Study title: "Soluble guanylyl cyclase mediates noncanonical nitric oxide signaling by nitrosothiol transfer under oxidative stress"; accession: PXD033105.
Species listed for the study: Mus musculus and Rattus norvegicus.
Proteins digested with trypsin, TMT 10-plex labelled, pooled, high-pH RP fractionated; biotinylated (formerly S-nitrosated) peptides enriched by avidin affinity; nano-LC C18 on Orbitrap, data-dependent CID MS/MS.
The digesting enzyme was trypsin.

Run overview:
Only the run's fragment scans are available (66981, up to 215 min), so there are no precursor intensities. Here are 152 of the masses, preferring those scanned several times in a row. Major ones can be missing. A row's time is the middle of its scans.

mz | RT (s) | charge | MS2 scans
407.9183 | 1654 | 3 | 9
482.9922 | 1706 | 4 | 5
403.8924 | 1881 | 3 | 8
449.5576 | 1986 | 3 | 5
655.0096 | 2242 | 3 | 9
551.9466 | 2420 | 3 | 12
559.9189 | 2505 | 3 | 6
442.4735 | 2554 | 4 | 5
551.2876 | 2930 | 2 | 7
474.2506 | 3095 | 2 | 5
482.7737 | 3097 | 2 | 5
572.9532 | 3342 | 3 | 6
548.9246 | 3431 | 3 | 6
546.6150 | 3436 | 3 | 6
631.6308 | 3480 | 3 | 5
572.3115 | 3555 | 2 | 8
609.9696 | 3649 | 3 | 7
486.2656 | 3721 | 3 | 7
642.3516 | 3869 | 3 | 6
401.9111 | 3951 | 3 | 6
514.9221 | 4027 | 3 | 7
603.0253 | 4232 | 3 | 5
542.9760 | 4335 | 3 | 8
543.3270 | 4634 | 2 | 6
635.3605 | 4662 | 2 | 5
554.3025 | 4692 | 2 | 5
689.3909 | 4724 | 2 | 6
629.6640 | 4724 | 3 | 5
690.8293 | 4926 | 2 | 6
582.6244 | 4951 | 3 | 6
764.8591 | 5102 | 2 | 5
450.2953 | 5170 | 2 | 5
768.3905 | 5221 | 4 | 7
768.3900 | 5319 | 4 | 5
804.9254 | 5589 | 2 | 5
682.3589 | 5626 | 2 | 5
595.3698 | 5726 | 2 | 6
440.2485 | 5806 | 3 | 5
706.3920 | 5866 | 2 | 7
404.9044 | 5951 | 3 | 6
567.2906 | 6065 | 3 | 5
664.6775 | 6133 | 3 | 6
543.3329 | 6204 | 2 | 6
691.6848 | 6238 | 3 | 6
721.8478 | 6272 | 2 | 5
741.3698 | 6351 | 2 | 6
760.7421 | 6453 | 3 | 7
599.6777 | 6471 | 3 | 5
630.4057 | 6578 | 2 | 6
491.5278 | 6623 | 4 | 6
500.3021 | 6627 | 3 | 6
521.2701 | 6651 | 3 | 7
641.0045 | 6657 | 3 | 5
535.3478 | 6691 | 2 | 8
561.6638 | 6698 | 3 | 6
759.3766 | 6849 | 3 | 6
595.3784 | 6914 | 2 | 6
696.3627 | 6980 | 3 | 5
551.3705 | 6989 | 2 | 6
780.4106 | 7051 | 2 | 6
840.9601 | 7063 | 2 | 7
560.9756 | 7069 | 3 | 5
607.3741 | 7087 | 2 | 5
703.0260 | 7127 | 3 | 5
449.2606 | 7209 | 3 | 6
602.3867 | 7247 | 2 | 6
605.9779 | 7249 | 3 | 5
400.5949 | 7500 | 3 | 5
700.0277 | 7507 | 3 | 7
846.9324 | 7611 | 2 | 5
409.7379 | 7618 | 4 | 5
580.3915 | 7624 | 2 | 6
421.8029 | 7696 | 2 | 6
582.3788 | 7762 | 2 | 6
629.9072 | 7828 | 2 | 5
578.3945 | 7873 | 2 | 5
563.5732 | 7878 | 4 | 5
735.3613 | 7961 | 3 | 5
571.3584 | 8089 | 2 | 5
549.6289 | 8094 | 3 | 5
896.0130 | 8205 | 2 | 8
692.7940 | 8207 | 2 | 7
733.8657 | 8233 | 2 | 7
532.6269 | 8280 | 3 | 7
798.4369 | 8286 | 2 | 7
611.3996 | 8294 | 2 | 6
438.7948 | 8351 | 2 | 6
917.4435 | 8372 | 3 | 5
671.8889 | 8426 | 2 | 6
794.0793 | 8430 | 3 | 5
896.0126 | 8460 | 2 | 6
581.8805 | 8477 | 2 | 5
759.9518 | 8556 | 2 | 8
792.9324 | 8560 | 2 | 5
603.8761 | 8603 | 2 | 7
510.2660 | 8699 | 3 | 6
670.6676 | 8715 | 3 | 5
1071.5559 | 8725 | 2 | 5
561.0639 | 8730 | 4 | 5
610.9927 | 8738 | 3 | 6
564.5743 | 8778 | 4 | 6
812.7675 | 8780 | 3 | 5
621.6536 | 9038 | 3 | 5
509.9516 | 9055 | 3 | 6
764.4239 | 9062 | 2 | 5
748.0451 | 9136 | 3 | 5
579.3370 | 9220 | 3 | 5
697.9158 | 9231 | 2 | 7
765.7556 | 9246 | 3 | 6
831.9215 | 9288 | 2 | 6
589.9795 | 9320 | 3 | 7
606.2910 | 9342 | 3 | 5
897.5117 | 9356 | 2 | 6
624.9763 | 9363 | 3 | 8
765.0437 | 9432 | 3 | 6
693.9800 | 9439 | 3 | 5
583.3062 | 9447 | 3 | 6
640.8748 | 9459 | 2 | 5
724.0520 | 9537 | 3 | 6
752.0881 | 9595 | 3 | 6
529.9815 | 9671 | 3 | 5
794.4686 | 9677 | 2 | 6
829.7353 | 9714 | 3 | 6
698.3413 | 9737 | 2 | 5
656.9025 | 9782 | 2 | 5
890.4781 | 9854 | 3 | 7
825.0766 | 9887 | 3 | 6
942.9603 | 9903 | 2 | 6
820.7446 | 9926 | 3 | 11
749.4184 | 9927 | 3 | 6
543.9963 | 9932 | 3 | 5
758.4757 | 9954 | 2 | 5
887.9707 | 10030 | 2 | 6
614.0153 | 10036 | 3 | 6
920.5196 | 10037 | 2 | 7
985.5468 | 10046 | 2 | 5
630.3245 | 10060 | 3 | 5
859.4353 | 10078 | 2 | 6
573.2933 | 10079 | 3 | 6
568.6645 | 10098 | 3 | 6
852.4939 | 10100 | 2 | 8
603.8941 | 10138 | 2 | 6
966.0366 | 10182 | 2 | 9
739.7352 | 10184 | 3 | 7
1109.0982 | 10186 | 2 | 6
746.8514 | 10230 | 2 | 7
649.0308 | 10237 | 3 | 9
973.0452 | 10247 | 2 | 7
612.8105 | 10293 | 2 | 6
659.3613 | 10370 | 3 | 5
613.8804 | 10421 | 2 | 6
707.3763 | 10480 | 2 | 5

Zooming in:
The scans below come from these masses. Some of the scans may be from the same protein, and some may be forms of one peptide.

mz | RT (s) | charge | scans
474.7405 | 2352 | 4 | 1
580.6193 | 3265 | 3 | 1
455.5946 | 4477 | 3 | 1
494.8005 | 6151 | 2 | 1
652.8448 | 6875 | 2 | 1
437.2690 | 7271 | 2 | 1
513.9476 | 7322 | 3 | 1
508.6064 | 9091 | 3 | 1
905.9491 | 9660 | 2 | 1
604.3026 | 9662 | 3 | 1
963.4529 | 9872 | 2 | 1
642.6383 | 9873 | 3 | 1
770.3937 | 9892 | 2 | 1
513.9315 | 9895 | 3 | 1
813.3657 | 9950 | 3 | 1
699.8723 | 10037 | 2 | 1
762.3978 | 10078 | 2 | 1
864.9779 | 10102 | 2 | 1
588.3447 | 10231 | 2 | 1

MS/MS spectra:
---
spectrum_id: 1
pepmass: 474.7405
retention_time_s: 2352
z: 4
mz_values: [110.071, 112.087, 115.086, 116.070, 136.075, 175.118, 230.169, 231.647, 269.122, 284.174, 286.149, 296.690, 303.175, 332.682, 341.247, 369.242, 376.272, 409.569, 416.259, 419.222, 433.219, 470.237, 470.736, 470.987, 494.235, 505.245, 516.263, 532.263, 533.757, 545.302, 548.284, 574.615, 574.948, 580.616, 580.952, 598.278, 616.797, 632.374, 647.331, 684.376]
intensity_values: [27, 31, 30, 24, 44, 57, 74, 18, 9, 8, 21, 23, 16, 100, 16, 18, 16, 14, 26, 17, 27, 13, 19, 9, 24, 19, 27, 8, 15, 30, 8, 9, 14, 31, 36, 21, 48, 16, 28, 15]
Labelled peaks:
- 175.118: y1+
- 303.175: y2+
- 416.259: y3+
- 545.302: y4+
- 516.263: y9++
- 616.797: y11++
- 332.682: b3++
- 433.219: b5++
- 505.245: b7++
- 533.757: b8++
- 598.278: b9++
- 494.235: b11+++
- 574.615: b13+++
- 286.149: y2-NH3+
- 684.376: y5-NH3+
- 647.331: b3-NH3+
- 470.237: prec-H2O++++
- 112.087: imm. R-NH3
- 136.075: imm. Y
- 230.169: whole tag
- 574.948: b13+++ 13C
ID: (tmt)-RYDSNSGGEREIQR - 99%
Source protein: 26S proteasome regulatory subunit 4 (Psmc1, P62193, Rattus norvegicus)

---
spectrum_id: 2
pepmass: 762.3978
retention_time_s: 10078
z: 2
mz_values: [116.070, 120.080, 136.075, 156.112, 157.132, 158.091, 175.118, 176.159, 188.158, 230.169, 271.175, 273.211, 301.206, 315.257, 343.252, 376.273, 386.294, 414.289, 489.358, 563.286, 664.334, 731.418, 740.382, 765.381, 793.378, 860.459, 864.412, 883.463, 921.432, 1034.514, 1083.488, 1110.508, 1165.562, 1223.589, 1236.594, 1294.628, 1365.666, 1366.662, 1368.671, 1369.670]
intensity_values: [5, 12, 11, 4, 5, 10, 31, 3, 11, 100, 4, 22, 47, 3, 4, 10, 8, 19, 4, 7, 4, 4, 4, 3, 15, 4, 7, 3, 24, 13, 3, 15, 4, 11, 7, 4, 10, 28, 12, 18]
Labelled peaks:
- 175.118: y1+
- 731.418: y7+
- 860.459: y8+
- 1110.508: y10+
- 1223.589: y11+
- 301.206: b1+
- 414.289: b2+
- 563.286: b3+
- 664.334: b4+
- 793.378: b5+
- 864.412: b6+
- 921.432: b7+
- 1034.514: b8+
- 1165.562: b9+
- 1236.594: b10+
- 158.091: y1-NH3+
- 271.175: y2-NH3+
- 273.211: a1+
- 386.294: a2+
- 765.381: a5+
- 230.169: whole tag
ID: (tmt)-AIC(mmts)TEAGLMALR - 99%
Source protein: 26S proteasome regulatory subunit 4 (Psmc1, P62193, Rattus norvegicus)

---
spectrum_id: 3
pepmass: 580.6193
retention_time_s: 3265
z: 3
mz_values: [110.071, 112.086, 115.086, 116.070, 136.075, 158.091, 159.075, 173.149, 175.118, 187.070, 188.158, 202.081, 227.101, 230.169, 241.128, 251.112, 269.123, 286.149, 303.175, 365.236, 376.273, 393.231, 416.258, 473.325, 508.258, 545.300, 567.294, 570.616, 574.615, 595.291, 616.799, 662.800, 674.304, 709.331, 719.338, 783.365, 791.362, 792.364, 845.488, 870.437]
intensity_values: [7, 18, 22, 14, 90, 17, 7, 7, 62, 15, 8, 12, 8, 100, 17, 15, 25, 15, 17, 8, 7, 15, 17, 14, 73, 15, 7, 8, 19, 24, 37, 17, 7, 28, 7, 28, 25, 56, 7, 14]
Relative to scan 1, the neutral mass is about 156.10 Da lighter. Shared peaks include scan 1's y1+, y2+, y3+, y4+ and y11++.
Labelled peaks:
- 175.118: y1+
- 303.175: y2+
- 416.258: y3+
- 545.300: y4+
- 616.799: y11++
- 674.304: y12++
- 393.231: b1+
- 508.258: b2+
- 595.291: b3+
- 709.331: b4+
- 662.800: b10++
- 719.338: b11++
- 783.365: b12++
- 158.091: y1-NH3+
- 286.149: y2-NH3+
- 870.437: y7-NH3+
- 365.236: a1+
- 567.294: a3+
- 574.615: prec-H2O+++
- 159.075: internal GE-CO
- 187.070: internal GE
- 202.081: internal SN
- 112.086: imm. R-NH3
- 136.075: imm. Y
- 230.169: whole tag
ID: (tmt)-YDSNSGGEREIQR - 99%
Source protein: 26S proteasome regulatory subunit 4 (Psmc1, P62193, Rattus norvegicus)

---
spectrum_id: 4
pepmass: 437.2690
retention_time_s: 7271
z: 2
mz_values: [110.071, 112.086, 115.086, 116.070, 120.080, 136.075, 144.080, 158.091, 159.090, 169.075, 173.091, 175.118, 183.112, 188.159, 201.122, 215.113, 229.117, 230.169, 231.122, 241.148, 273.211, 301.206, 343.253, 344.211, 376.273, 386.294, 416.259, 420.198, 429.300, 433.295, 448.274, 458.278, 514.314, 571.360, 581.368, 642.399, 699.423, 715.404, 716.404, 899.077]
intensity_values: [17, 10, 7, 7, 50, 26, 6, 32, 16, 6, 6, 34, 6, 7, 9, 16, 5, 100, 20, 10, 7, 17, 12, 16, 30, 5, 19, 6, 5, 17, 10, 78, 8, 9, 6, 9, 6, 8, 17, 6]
Labelled peaks: none made
ID: no peptide assigned

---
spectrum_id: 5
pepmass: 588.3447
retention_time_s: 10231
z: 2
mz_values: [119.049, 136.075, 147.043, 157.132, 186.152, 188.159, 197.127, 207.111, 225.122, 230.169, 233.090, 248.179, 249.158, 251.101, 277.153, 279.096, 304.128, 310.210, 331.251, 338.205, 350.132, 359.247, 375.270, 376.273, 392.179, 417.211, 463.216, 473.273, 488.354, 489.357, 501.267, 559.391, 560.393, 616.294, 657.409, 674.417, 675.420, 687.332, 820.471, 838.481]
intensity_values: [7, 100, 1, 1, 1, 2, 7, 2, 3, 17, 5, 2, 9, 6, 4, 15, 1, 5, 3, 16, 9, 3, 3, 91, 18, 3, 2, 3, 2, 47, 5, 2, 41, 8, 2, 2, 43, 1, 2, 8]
Labelled peaks:
- 376.273: y1+
- 489.357: y2+
- 560.393: y3+
- 616.294: b4+
- 687.332: b5+
- 359.247: y1-NH3+
- 230.169: whole tag
ID: (ac)-M(ox)NRRAIK(tmt) - 95%
Source protein: Uncharacterized protein (Gm10658, Q3UNV3, Mus musculus)

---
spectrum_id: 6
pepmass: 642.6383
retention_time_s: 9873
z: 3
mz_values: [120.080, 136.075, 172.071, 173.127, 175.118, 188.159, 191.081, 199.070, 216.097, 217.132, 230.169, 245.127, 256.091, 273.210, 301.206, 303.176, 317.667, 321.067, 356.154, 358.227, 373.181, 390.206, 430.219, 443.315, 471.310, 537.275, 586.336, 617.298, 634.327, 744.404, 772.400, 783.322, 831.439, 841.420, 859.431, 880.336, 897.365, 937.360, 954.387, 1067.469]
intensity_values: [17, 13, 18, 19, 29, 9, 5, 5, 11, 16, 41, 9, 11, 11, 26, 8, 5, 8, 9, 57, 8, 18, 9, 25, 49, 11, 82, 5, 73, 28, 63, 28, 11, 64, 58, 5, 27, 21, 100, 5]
Labelled peaks:
- 175.118: y1+
- 303.176: y2+
- 390.206: y3+
- 537.275: y4+
- 634.327: y5+
- 317.667: y5++
- 783.322: y6+
- 897.365: y7+
- 954.387: y8+
- 1067.469: y9+
- 301.206: b1+
- 358.227: b2+
- 471.310: b3+
- 586.336: b4+
- 772.400: b6+
- 859.431: b7+
- 373.181: y3-NH3+
- 617.298: y5-NH3+
- 880.336: y7-NH3+
- 937.360: y8-NH3+
- 841.420: b7-H2O+
- 273.210: a1+
- 443.315: a3+
- 744.404: a6+
- 831.439: a7+
- 172.071: internal GN
- 216.097: internal SQ
- 217.132: internal PF-CO
- 245.127: internal PF
- 321.067: internal GNC(mmts)
- 120.080: imm. F
- 230.169: whole tag
ID: (tmt)-AGIDGESIGNC(mmts)PFSQR - 99%
Source protein: Chloride intracellular channel protein 5 (Clic5, Q9EPT8, Rattus norvegicus)

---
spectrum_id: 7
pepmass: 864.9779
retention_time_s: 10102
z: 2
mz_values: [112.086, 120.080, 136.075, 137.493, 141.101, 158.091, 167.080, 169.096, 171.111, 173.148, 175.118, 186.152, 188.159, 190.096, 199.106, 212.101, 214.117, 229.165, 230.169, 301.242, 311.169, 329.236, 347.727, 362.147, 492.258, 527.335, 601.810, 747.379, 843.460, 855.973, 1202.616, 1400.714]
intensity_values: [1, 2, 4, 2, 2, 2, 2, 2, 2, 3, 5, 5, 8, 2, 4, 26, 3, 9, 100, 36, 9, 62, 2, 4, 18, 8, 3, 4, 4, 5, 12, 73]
Labelled peaks:
- 175.118: y1+
- 1202.616: y9+
- 601.810: y9++
- 1400.714: y11+
- 329.236: b1+
- 527.335: b3+
- 158.091: y1-NH3+
- 301.242: a1+
- 855.973: prec-H2O++
- 171.111: internal PT-CO
- 199.106: internal PT
- 112.086: imm. R-NH3
- 230.169: whole tag
ID: (tmt)-VPTREQEVRETR - 25%; anything else - 75%
Source protein: Isoform B3 of Lamin-B2 (Lmnb2, P21619-2, Mus musculus), if the peptide is right

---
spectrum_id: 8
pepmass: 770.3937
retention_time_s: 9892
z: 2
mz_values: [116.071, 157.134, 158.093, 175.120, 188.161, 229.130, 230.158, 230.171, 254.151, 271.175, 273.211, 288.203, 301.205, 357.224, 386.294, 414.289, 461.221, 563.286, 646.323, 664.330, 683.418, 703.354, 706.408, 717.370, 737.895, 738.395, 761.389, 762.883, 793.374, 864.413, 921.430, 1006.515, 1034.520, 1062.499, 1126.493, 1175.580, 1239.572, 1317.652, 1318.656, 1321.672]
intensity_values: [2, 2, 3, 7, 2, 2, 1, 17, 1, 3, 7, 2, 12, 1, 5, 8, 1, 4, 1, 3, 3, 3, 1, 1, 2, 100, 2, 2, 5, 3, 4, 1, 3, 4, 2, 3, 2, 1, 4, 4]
Against scan 2, the neutral mass is about 15.99 Da heavier. Shared peaks include scan 2's b2+, b3+, b4+, b5+, b6+, b7+, b8+ and y1+. Shifted by that mass: scan 2's y10+ to 1126.493, y11+ to 1239.572.
Labelled peaks:
- 175.120: y1+
- 288.203: y2+
- 1126.493: y10+
- 1239.572: y11+
- 301.205: b1+
- 414.289: b2+
- 563.286: b3+
- 664.330: b4+
- 793.374: b5+
- 864.413: b6+
- 921.430: b7+
- 1034.520: b8+
- 158.093: y1-NH3+
- 271.175: y2-NH3+
- 683.418: y7-CH4SO+
- 1062.499: y10-CH4SO+
- 1175.580: y11-CH4SO+
- 646.323: b4-H2O+
- 273.211: a1+
- 386.294: a2+
- 1006.515: a8+
- 738.395: prec-CH4SO++
- 761.389: prec-H2O++
- 230.171: whole tag
ID: (tmt)-AIC(mmts)TEAGLM(ox)ALR - 99%
Source protein: 26S proteasome regulatory subunit 4 (Psmc1, P62193, Rattus norvegicus)

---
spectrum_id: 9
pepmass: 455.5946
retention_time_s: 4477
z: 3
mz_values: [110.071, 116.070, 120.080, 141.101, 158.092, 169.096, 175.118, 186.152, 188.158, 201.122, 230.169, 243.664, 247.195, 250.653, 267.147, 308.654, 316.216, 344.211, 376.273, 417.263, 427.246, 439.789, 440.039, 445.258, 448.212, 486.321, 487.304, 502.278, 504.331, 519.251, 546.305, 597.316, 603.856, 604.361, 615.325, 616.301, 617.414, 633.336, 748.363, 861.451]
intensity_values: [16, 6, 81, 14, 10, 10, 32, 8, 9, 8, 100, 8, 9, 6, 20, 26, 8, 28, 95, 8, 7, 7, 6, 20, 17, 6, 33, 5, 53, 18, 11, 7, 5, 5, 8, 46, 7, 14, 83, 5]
Labelled peaks:
- 376.273: y1+
- 504.331: y2+
- 617.414: y3+
- 344.211: b1+
- 445.258: b2+
- 546.305: b3+
- 633.336: b4+
- 748.363: b5+
- 861.451: b6+
- 486.321: y2-H2O+
- 487.304: y2-NH3+
- 502.278: y7-H2O++
- 427.246: b2-H2O+
- 615.325: b4-H2O+
- 316.216: a1+
- 417.263: a2+
- 230.169: whole tag
ID: (tmt)-NTTSDLQK(tmt) - 99%
Source protein: Hepatoma-derived growth factor-related protein 3 (Hdgfl3, Q923W4, Rattus norvegicus)

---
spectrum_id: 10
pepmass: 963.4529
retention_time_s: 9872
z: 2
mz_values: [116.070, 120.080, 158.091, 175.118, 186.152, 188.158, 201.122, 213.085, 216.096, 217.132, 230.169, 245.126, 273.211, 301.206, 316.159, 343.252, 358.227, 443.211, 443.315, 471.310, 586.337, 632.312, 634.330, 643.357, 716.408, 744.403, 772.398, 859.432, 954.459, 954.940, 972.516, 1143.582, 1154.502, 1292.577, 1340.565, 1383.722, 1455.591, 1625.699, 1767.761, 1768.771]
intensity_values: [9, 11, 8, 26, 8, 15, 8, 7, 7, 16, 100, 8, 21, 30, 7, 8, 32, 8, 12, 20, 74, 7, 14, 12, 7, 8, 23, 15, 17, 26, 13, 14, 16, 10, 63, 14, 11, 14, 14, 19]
Same neutral mass as scan 6, in a different charge state and at about the same time. Shared peaks include scan 6's b1+, b2+, b3+, b4+, b6+, b7+, y1+ and y5+.
Labelled peaks:
- 175.118: y1+
- 634.330: y5+
- 1154.502: y10+
- 1340.565: y12+
- 1455.591: y13+
- 1625.699: y15+
- 301.206: b1+
- 358.227: b2+
- 471.310: b3+
- 586.337: b4+
- 643.357: b5+
- 772.398: b6+
- 859.432: b7+
- 972.516: b8+
- 1143.582: b10+
- 1292.577: b11+
- 158.091: y1-NH3+
- 273.211: a1+
- 443.315: a3+
- 744.403: a6+
- 954.940: prec-NH3++
- 201.122: internal SI
- 216.096: internal SQ
- 217.132: internal PF-CO
- 245.126: internal PF
- 120.080: imm. F
- 230.169: whole tag
ID: (tmt)-AGIDGESIGNC(mmts)PFSQR - 99%
Source protein: Chloride intracellular channel protein 5 (Clic5, Q9EPT8, Rattus norvegicus)

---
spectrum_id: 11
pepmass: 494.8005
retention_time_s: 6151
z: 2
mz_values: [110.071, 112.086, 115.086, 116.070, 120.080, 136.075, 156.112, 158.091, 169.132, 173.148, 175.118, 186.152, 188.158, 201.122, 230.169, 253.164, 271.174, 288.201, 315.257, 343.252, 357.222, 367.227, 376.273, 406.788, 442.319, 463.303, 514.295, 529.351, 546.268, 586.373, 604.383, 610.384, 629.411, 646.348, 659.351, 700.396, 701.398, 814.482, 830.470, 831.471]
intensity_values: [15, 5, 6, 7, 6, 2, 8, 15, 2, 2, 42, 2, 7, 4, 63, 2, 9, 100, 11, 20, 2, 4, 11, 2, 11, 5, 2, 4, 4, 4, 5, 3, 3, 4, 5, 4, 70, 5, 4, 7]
Labelled peaks:
- 175.118: y1+
- 288.201: y2+
- 646.348: y6+
- 343.252: b1+
- 529.351: b3+
- 586.373: b4+
- 701.398: b5+
- 814.482: b6+
- 158.091: y1-NH3+
- 271.174: y2-NH3+
- 315.257: a1+
- 112.086: imm. R-NH3
- 230.169: whole tag
ID: (tmt)-ISVGDLR - 65%; anything else - 35%
Source protein: EF-hand calcium binding domain 3 (Efcab3, A0A1D5RLM8, Mus musculus), if the peptide is right

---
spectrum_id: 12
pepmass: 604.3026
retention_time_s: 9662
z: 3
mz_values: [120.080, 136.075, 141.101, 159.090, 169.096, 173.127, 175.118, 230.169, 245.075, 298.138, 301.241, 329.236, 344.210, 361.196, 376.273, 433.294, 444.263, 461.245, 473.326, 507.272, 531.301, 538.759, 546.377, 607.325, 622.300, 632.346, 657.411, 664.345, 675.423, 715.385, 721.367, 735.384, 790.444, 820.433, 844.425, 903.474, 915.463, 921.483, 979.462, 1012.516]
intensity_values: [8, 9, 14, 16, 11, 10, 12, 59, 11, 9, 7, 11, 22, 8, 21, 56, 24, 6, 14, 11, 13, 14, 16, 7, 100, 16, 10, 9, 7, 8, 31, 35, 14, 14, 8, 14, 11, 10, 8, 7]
Labelled peaks:
- 175.118: y1+
- 361.196: y2+
- 531.301: y4+
- 632.346: y5+
- 979.462: y8+
- 538.759: y9++
- 344.210: b1+
- 507.272: b2+
- 622.300: b3+
- 735.384: b4+
- 903.474: b6+
- 715.385: y6-CH4SO+
- 844.425: y7-CH4SO+
- 915.463: y8-CH4SO+
- 1012.516: y9-CH4SO+
- 141.101: internal PA-CO
- 169.096: internal PA
- 298.138: internal PAE
- 136.075: imm. Y
- 159.090: imm. W
- 230.169: whole tag
ID: (tmt)-NYDIPAEM(ox)TGLWR - 99%
Source protein: Chloride intracellular channel protein 5 (Clic5, Q9EPT8, Rattus norvegicus)

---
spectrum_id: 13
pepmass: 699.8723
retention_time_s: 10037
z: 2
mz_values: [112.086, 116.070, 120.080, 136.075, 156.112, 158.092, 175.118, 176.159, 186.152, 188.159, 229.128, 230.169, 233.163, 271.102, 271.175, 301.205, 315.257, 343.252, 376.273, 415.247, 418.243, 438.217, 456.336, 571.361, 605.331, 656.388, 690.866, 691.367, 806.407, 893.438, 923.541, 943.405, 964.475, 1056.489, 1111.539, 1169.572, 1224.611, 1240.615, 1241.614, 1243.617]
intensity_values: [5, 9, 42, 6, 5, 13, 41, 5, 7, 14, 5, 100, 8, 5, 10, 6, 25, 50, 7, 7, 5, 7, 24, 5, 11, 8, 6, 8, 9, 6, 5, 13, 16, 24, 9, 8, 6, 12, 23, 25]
Labelled peaks:
- 175.118: y1+
- 943.405: y8+
- 1056.489: y9+
- 343.252: b1+
- 456.336: b2+
- 605.331: b3+
- 806.407: b5+
- 893.438: b6+
- 964.475: b7+
- 1111.539: b8+
- 158.092: y1-NH3+
- 271.175: y2-NH3+
- 418.243: y3-NH3+
- 315.257: a1+
- 690.866: prec-H2O++
- 112.086: imm. R-NH3
- 120.080: imm. F
- 230.169: whole tag
- 691.367: prec-H2O++ 13C
ID: (tmt)-LLC(mmts)SNSAFLR - 99%
Source protein: NEDD8-activating enzyme E1 regulatory subunit (Nae1, Q9Z1A5, Rattus norvegicus)

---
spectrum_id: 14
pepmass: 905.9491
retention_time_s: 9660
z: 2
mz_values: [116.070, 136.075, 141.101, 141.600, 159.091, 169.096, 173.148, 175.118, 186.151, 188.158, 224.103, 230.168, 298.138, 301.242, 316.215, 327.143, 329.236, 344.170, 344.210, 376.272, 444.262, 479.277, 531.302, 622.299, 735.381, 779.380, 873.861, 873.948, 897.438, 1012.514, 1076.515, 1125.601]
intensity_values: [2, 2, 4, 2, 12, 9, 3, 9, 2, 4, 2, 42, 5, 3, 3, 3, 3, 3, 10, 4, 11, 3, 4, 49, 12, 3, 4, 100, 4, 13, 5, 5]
Same neutral mass as scan 12, in a different charge state and at about the same time. Recurring here: scan 12's b1+, b3+, b4+, y1+ and y4+.
Labelled peaks:
- 175.118: y1+
- 531.302: y4+
- 779.380: y6+
- 1076.515: y9+
- 344.210: b1+
- 622.299: b3+
- 735.381: b4+
- 344.170: y2-NH3+
- 1012.514: y9-CH4SO+
- 1125.601: y10-CH4SO+
- 316.215: a1+
- 479.277: a2+
- 873.948: prec-CH4SO++
- 897.438: prec-NH3++
- 298.138: internal PAE
- 136.075: imm. Y
- 159.091: imm. W
- 230.168: whole tag
ID: (tmt)-NYDIPAEM(ox)TGLWR - 99%
Source protein: Chloride intracellular channel protein 5 (Clic5, Q9EPT8, Rattus norvegicus)

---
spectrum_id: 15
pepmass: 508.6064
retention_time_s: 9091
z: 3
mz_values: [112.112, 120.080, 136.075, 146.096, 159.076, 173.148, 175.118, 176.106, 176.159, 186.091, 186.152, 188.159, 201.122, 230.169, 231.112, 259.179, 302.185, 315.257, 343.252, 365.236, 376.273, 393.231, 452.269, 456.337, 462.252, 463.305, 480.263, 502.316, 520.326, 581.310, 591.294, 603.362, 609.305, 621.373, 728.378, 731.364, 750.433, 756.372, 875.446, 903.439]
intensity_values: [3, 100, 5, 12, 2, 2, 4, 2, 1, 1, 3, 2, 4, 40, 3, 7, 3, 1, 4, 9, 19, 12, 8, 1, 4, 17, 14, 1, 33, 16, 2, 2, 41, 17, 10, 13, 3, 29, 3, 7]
Labelled peaks:
- 376.273: y1+
- 463.305: y2+
- 520.326: y3+
- 621.373: y4+
- 393.231: b1+
- 480.263: b2+
- 609.305: b3+
- 756.372: b4+
- 903.439: b5+
- 502.316: y3-H2O+
- 603.362: y4-H2O+
- 302.185: y4-H2O++
- 750.433: y5-H2O+
- 462.252: b2-H2O+
- 591.294: b3-H2O+
- 365.236: a1+
- 452.269: a2+
- 581.310: a3+
- 728.378: a4+
- 875.446: a5+
- 159.076: internal TG
- 120.080: imm. F
- 136.075: imm. Y
- 230.169: whole tag
ID: (tmt)-YSEFFTGSK(tmt) - 99%
Source protein: 45 kDa calcium-binding protein (Sdf4, Q91ZS3, Rattus norvegicus)

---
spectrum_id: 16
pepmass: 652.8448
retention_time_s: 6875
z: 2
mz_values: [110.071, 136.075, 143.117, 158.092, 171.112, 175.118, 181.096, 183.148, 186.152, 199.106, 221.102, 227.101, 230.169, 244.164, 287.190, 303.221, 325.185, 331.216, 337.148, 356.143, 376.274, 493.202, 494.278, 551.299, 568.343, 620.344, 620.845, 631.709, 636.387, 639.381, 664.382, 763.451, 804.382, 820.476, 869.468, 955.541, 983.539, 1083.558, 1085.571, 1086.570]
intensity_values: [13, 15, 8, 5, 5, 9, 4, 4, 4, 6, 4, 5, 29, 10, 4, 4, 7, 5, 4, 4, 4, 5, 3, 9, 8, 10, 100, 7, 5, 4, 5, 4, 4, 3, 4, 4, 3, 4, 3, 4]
Labelled peaks:
- 175.118: y1+
- 331.216: b1+
- 494.278: b2+
- 551.299: b3+
- 664.382: b4+
- 763.451: b5+
- 820.476: b6+
- 983.539: b7+
- 158.092: y1-NH3+
- 303.221: a1+
- 636.387: a4+
- 955.541: a7+
- 620.845: prec-CH4SO++
- 136.075: imm. Y
- 230.169: whole tag
ID: (tmt)-TYGLVGYM(ox)R - 99%
Source protein: NEDD8-activating enzyme E1 regulatory subunit (Nae1, Q9Z1A5, Rattus norvegicus)

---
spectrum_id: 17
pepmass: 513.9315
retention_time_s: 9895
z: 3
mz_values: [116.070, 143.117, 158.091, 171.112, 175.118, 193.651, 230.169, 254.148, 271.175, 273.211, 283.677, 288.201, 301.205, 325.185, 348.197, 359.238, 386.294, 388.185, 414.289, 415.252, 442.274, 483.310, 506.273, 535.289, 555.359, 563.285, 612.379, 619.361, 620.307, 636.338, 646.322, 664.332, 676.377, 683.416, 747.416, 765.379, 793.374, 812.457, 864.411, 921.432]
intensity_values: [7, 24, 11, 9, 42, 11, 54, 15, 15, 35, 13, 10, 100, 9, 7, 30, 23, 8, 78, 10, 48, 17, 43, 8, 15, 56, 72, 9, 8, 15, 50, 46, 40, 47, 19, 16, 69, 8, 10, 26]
The same neutral mass as scan 8, in a different charge state and at about the same time. Shared peaks include scan 8's b2+, b3+, b4+, b5+, b6+, b7+, y1+ and y2+.
Labelled peaks:
- 175.118: y1+
- 288.201: y2+
- 359.238: y3+
- 506.273: y4+
- 619.361: y5+
- 676.377: y6+
- 747.416: y7+
- 301.205: b1+
- 414.289: b2+
- 563.285: b3+
- 664.332: b4+
- 793.374: b5+
- 864.411: b6+
- 921.432: b7+
- 158.091: y1-NH3+
- 271.175: y2-NH3+
- 442.274: y4-CH4SO+
- 555.359: y5-CH4SO+
- 612.379: y6-CH4SO+
- 683.416: y7-CH4SO+
- 812.457: y8-CH4SO+
- 646.322: b4-H2O+
- 273.211: a1+
- 386.294: a2+
- 535.289: a3+
- 636.338: a4+
- 765.379: a5+
- 143.117: internal GL-CO
- 171.112: internal GL
- 230.169: whole tag
ID: (tmt)-AIC(mmts)TEAGLM(ox)ALR - 99%
Source protein: 26S proteasome regulatory subunit 4 (Psmc1, P62193, Rattus norvegicus)

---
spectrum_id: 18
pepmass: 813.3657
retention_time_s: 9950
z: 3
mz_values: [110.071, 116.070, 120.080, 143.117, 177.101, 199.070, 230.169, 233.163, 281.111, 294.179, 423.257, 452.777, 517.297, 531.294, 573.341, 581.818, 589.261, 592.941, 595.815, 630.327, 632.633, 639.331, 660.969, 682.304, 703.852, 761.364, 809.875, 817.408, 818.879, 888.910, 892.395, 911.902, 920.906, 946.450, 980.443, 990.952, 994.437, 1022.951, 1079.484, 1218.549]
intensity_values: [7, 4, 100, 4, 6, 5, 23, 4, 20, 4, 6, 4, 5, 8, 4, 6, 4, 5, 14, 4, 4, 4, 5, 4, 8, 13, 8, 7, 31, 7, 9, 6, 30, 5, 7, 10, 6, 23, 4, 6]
Labelled peaks:
- 281.111: y2+
- 423.257: b3++
- 531.294: b5++
- 595.815: b6++
- 639.331: b7++
- 703.852: b8++
- 761.364: b9++
- 818.879: b10++
- 892.395: b11++
- 920.906: b12++
- 994.437: b13++
- 1022.951: b14++
- 1079.484: b15++
- 630.327: b7-H2O++
- 809.875: b10-H2O++
- 911.902: b12-H2O++
- 120.080: imm. F
- 230.169: whole tag
ID: (tmt)-K(tmt)EESEESEDDM(ox)GFGLFD - 55%; (tmt)-K(tmt)EESEESDEDM(ox)GFGLFD - 40%
More than one peptide fits the precursor and some of the fragments.
Source protein: Large ribosomal subunit protein P1 (Rplp1, P19944, Rattus norvegicus), if the peptide is right

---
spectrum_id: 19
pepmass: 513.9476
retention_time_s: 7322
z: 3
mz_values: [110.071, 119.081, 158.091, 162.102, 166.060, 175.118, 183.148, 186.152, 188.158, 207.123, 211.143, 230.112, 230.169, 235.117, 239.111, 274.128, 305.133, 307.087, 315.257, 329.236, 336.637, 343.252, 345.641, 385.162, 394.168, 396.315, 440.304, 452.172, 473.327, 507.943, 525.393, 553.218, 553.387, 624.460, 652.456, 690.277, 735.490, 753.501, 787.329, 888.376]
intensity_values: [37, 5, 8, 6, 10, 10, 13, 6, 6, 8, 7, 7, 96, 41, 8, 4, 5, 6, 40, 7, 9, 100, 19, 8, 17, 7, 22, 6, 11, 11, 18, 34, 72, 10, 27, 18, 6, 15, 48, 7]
Labelled peaks:
- 175.118: y1+
- 452.172: y3+
- 553.218: y4+
- 690.277: y5+
- 345.641: y5++
- 787.329: y6+
- 394.168: y6++
- 888.376: y7+
- 343.252: b1+
- 440.304: b2+
- 553.387: b3+
- 652.456: b4+
- 753.501: b5+
- 158.091: y1-NH3+
- 307.087: y2-NH3+
- 336.637: y5-H2O++
- 385.162: y6-H2O++
- 735.490: b5-H2O+
- 315.257: a1+
- 525.393: a3+
- 624.460: a4+
- 507.943: prec-H2O+++
- 183.148: internal PL-CO
- 207.123: internal PH-CO
- 211.143: internal PL
- 230.112: internal TQ
- 235.117: internal PH
- 239.111: internal HT
- 110.071: imm. H
- 230.169: whole tag
ID: (tmt)-LPLVTPHTQC(mmts)R - 99%
Source protein: 26S proteasome regulatory subunit 4 (Psmc1, P62193, Rattus norvegicus)

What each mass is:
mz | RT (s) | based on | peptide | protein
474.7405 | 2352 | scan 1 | (tmt)-RYDSNSGGEREIQR | Psmc1
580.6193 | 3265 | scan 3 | (tmt)-YDSNSGGEREIQR | Psmc1
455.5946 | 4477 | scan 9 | (tmt)-NTTSDLQK(tmt) | Hdgfl3
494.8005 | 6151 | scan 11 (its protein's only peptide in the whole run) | (tmt)-ISVGDLR (uncertain) | Efcab3, if the peptide is right (rests on one peptide)
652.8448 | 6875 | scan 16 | (tmt)-TYGLVGYM(ox)R | Nae1
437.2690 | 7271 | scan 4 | no label | -
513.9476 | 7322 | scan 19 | (tmt)-LPLVTPHTQC(mmts)R | Psmc1
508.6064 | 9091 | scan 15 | (tmt)-YSEFFTGSK(tmt) | Sdf4
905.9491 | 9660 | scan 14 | (tmt)-NYDIPAEM(ox)TGLWR | Clic5
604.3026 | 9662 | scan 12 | (tmt)-NYDIPAEM(ox)TGLWR | Clic5
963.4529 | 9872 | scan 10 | (tmt)-AGIDGESIGNC(mmts)PFSQR | Clic5
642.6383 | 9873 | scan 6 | (tmt)-AGIDGESIGNC(mmts)PFSQR | Clic5
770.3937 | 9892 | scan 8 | (tmt)-AIC(mmts)TEAGLM(ox)ALR | Psmc1
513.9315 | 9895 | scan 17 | (tmt)-AIC(mmts)TEAGLM(ox)ALR | Psmc1
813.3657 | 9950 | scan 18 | (tmt)-K(tmt)EESEESEDDM(ox)GFGLFD (uncertain) | Rplp1, if the peptide is right
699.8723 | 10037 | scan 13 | (tmt)-LLC(mmts)SNSAFLR | Nae1
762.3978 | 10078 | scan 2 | (tmt)-AIC(mmts)TEAGLMALR | Psmc1
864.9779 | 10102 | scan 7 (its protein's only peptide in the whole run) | (tmt)-VPTREQEVRETR (only a guess) | Lmnb2, if the peptide is right (rests on one peptide)
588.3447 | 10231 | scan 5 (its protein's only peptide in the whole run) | (ac)-M(ox)NRRAIK(tmt) | Uncharacterized protein (Q3UNV3) (rests on one peptide)

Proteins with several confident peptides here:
- Scans 1, 2, 3, 8, 17 and 19: 4 peptides of 26S proteasome regulatory subunit 4 (Psmc1, P62193, Rattus norvegicus). These scans cover residues 49-59, 294-307 and 397-408 of its 440 residues.
- Scans 6, 10, 12 and 14: 2 peptides of Chloride intracellular channel protein 5 (Clic5, Q9EPT8, Rattus norvegicus). These scans cover residues 22-37 and 204-216 of its 251 residues.
- Scans 13 and 16: 2 peptides of NEDD8-activating enzyme E1 regulatory subunit (Nae1, Q9Z1A5, Rattus norvegicus). These scans cover residues 155-163 and 382-391 of its 534 residues.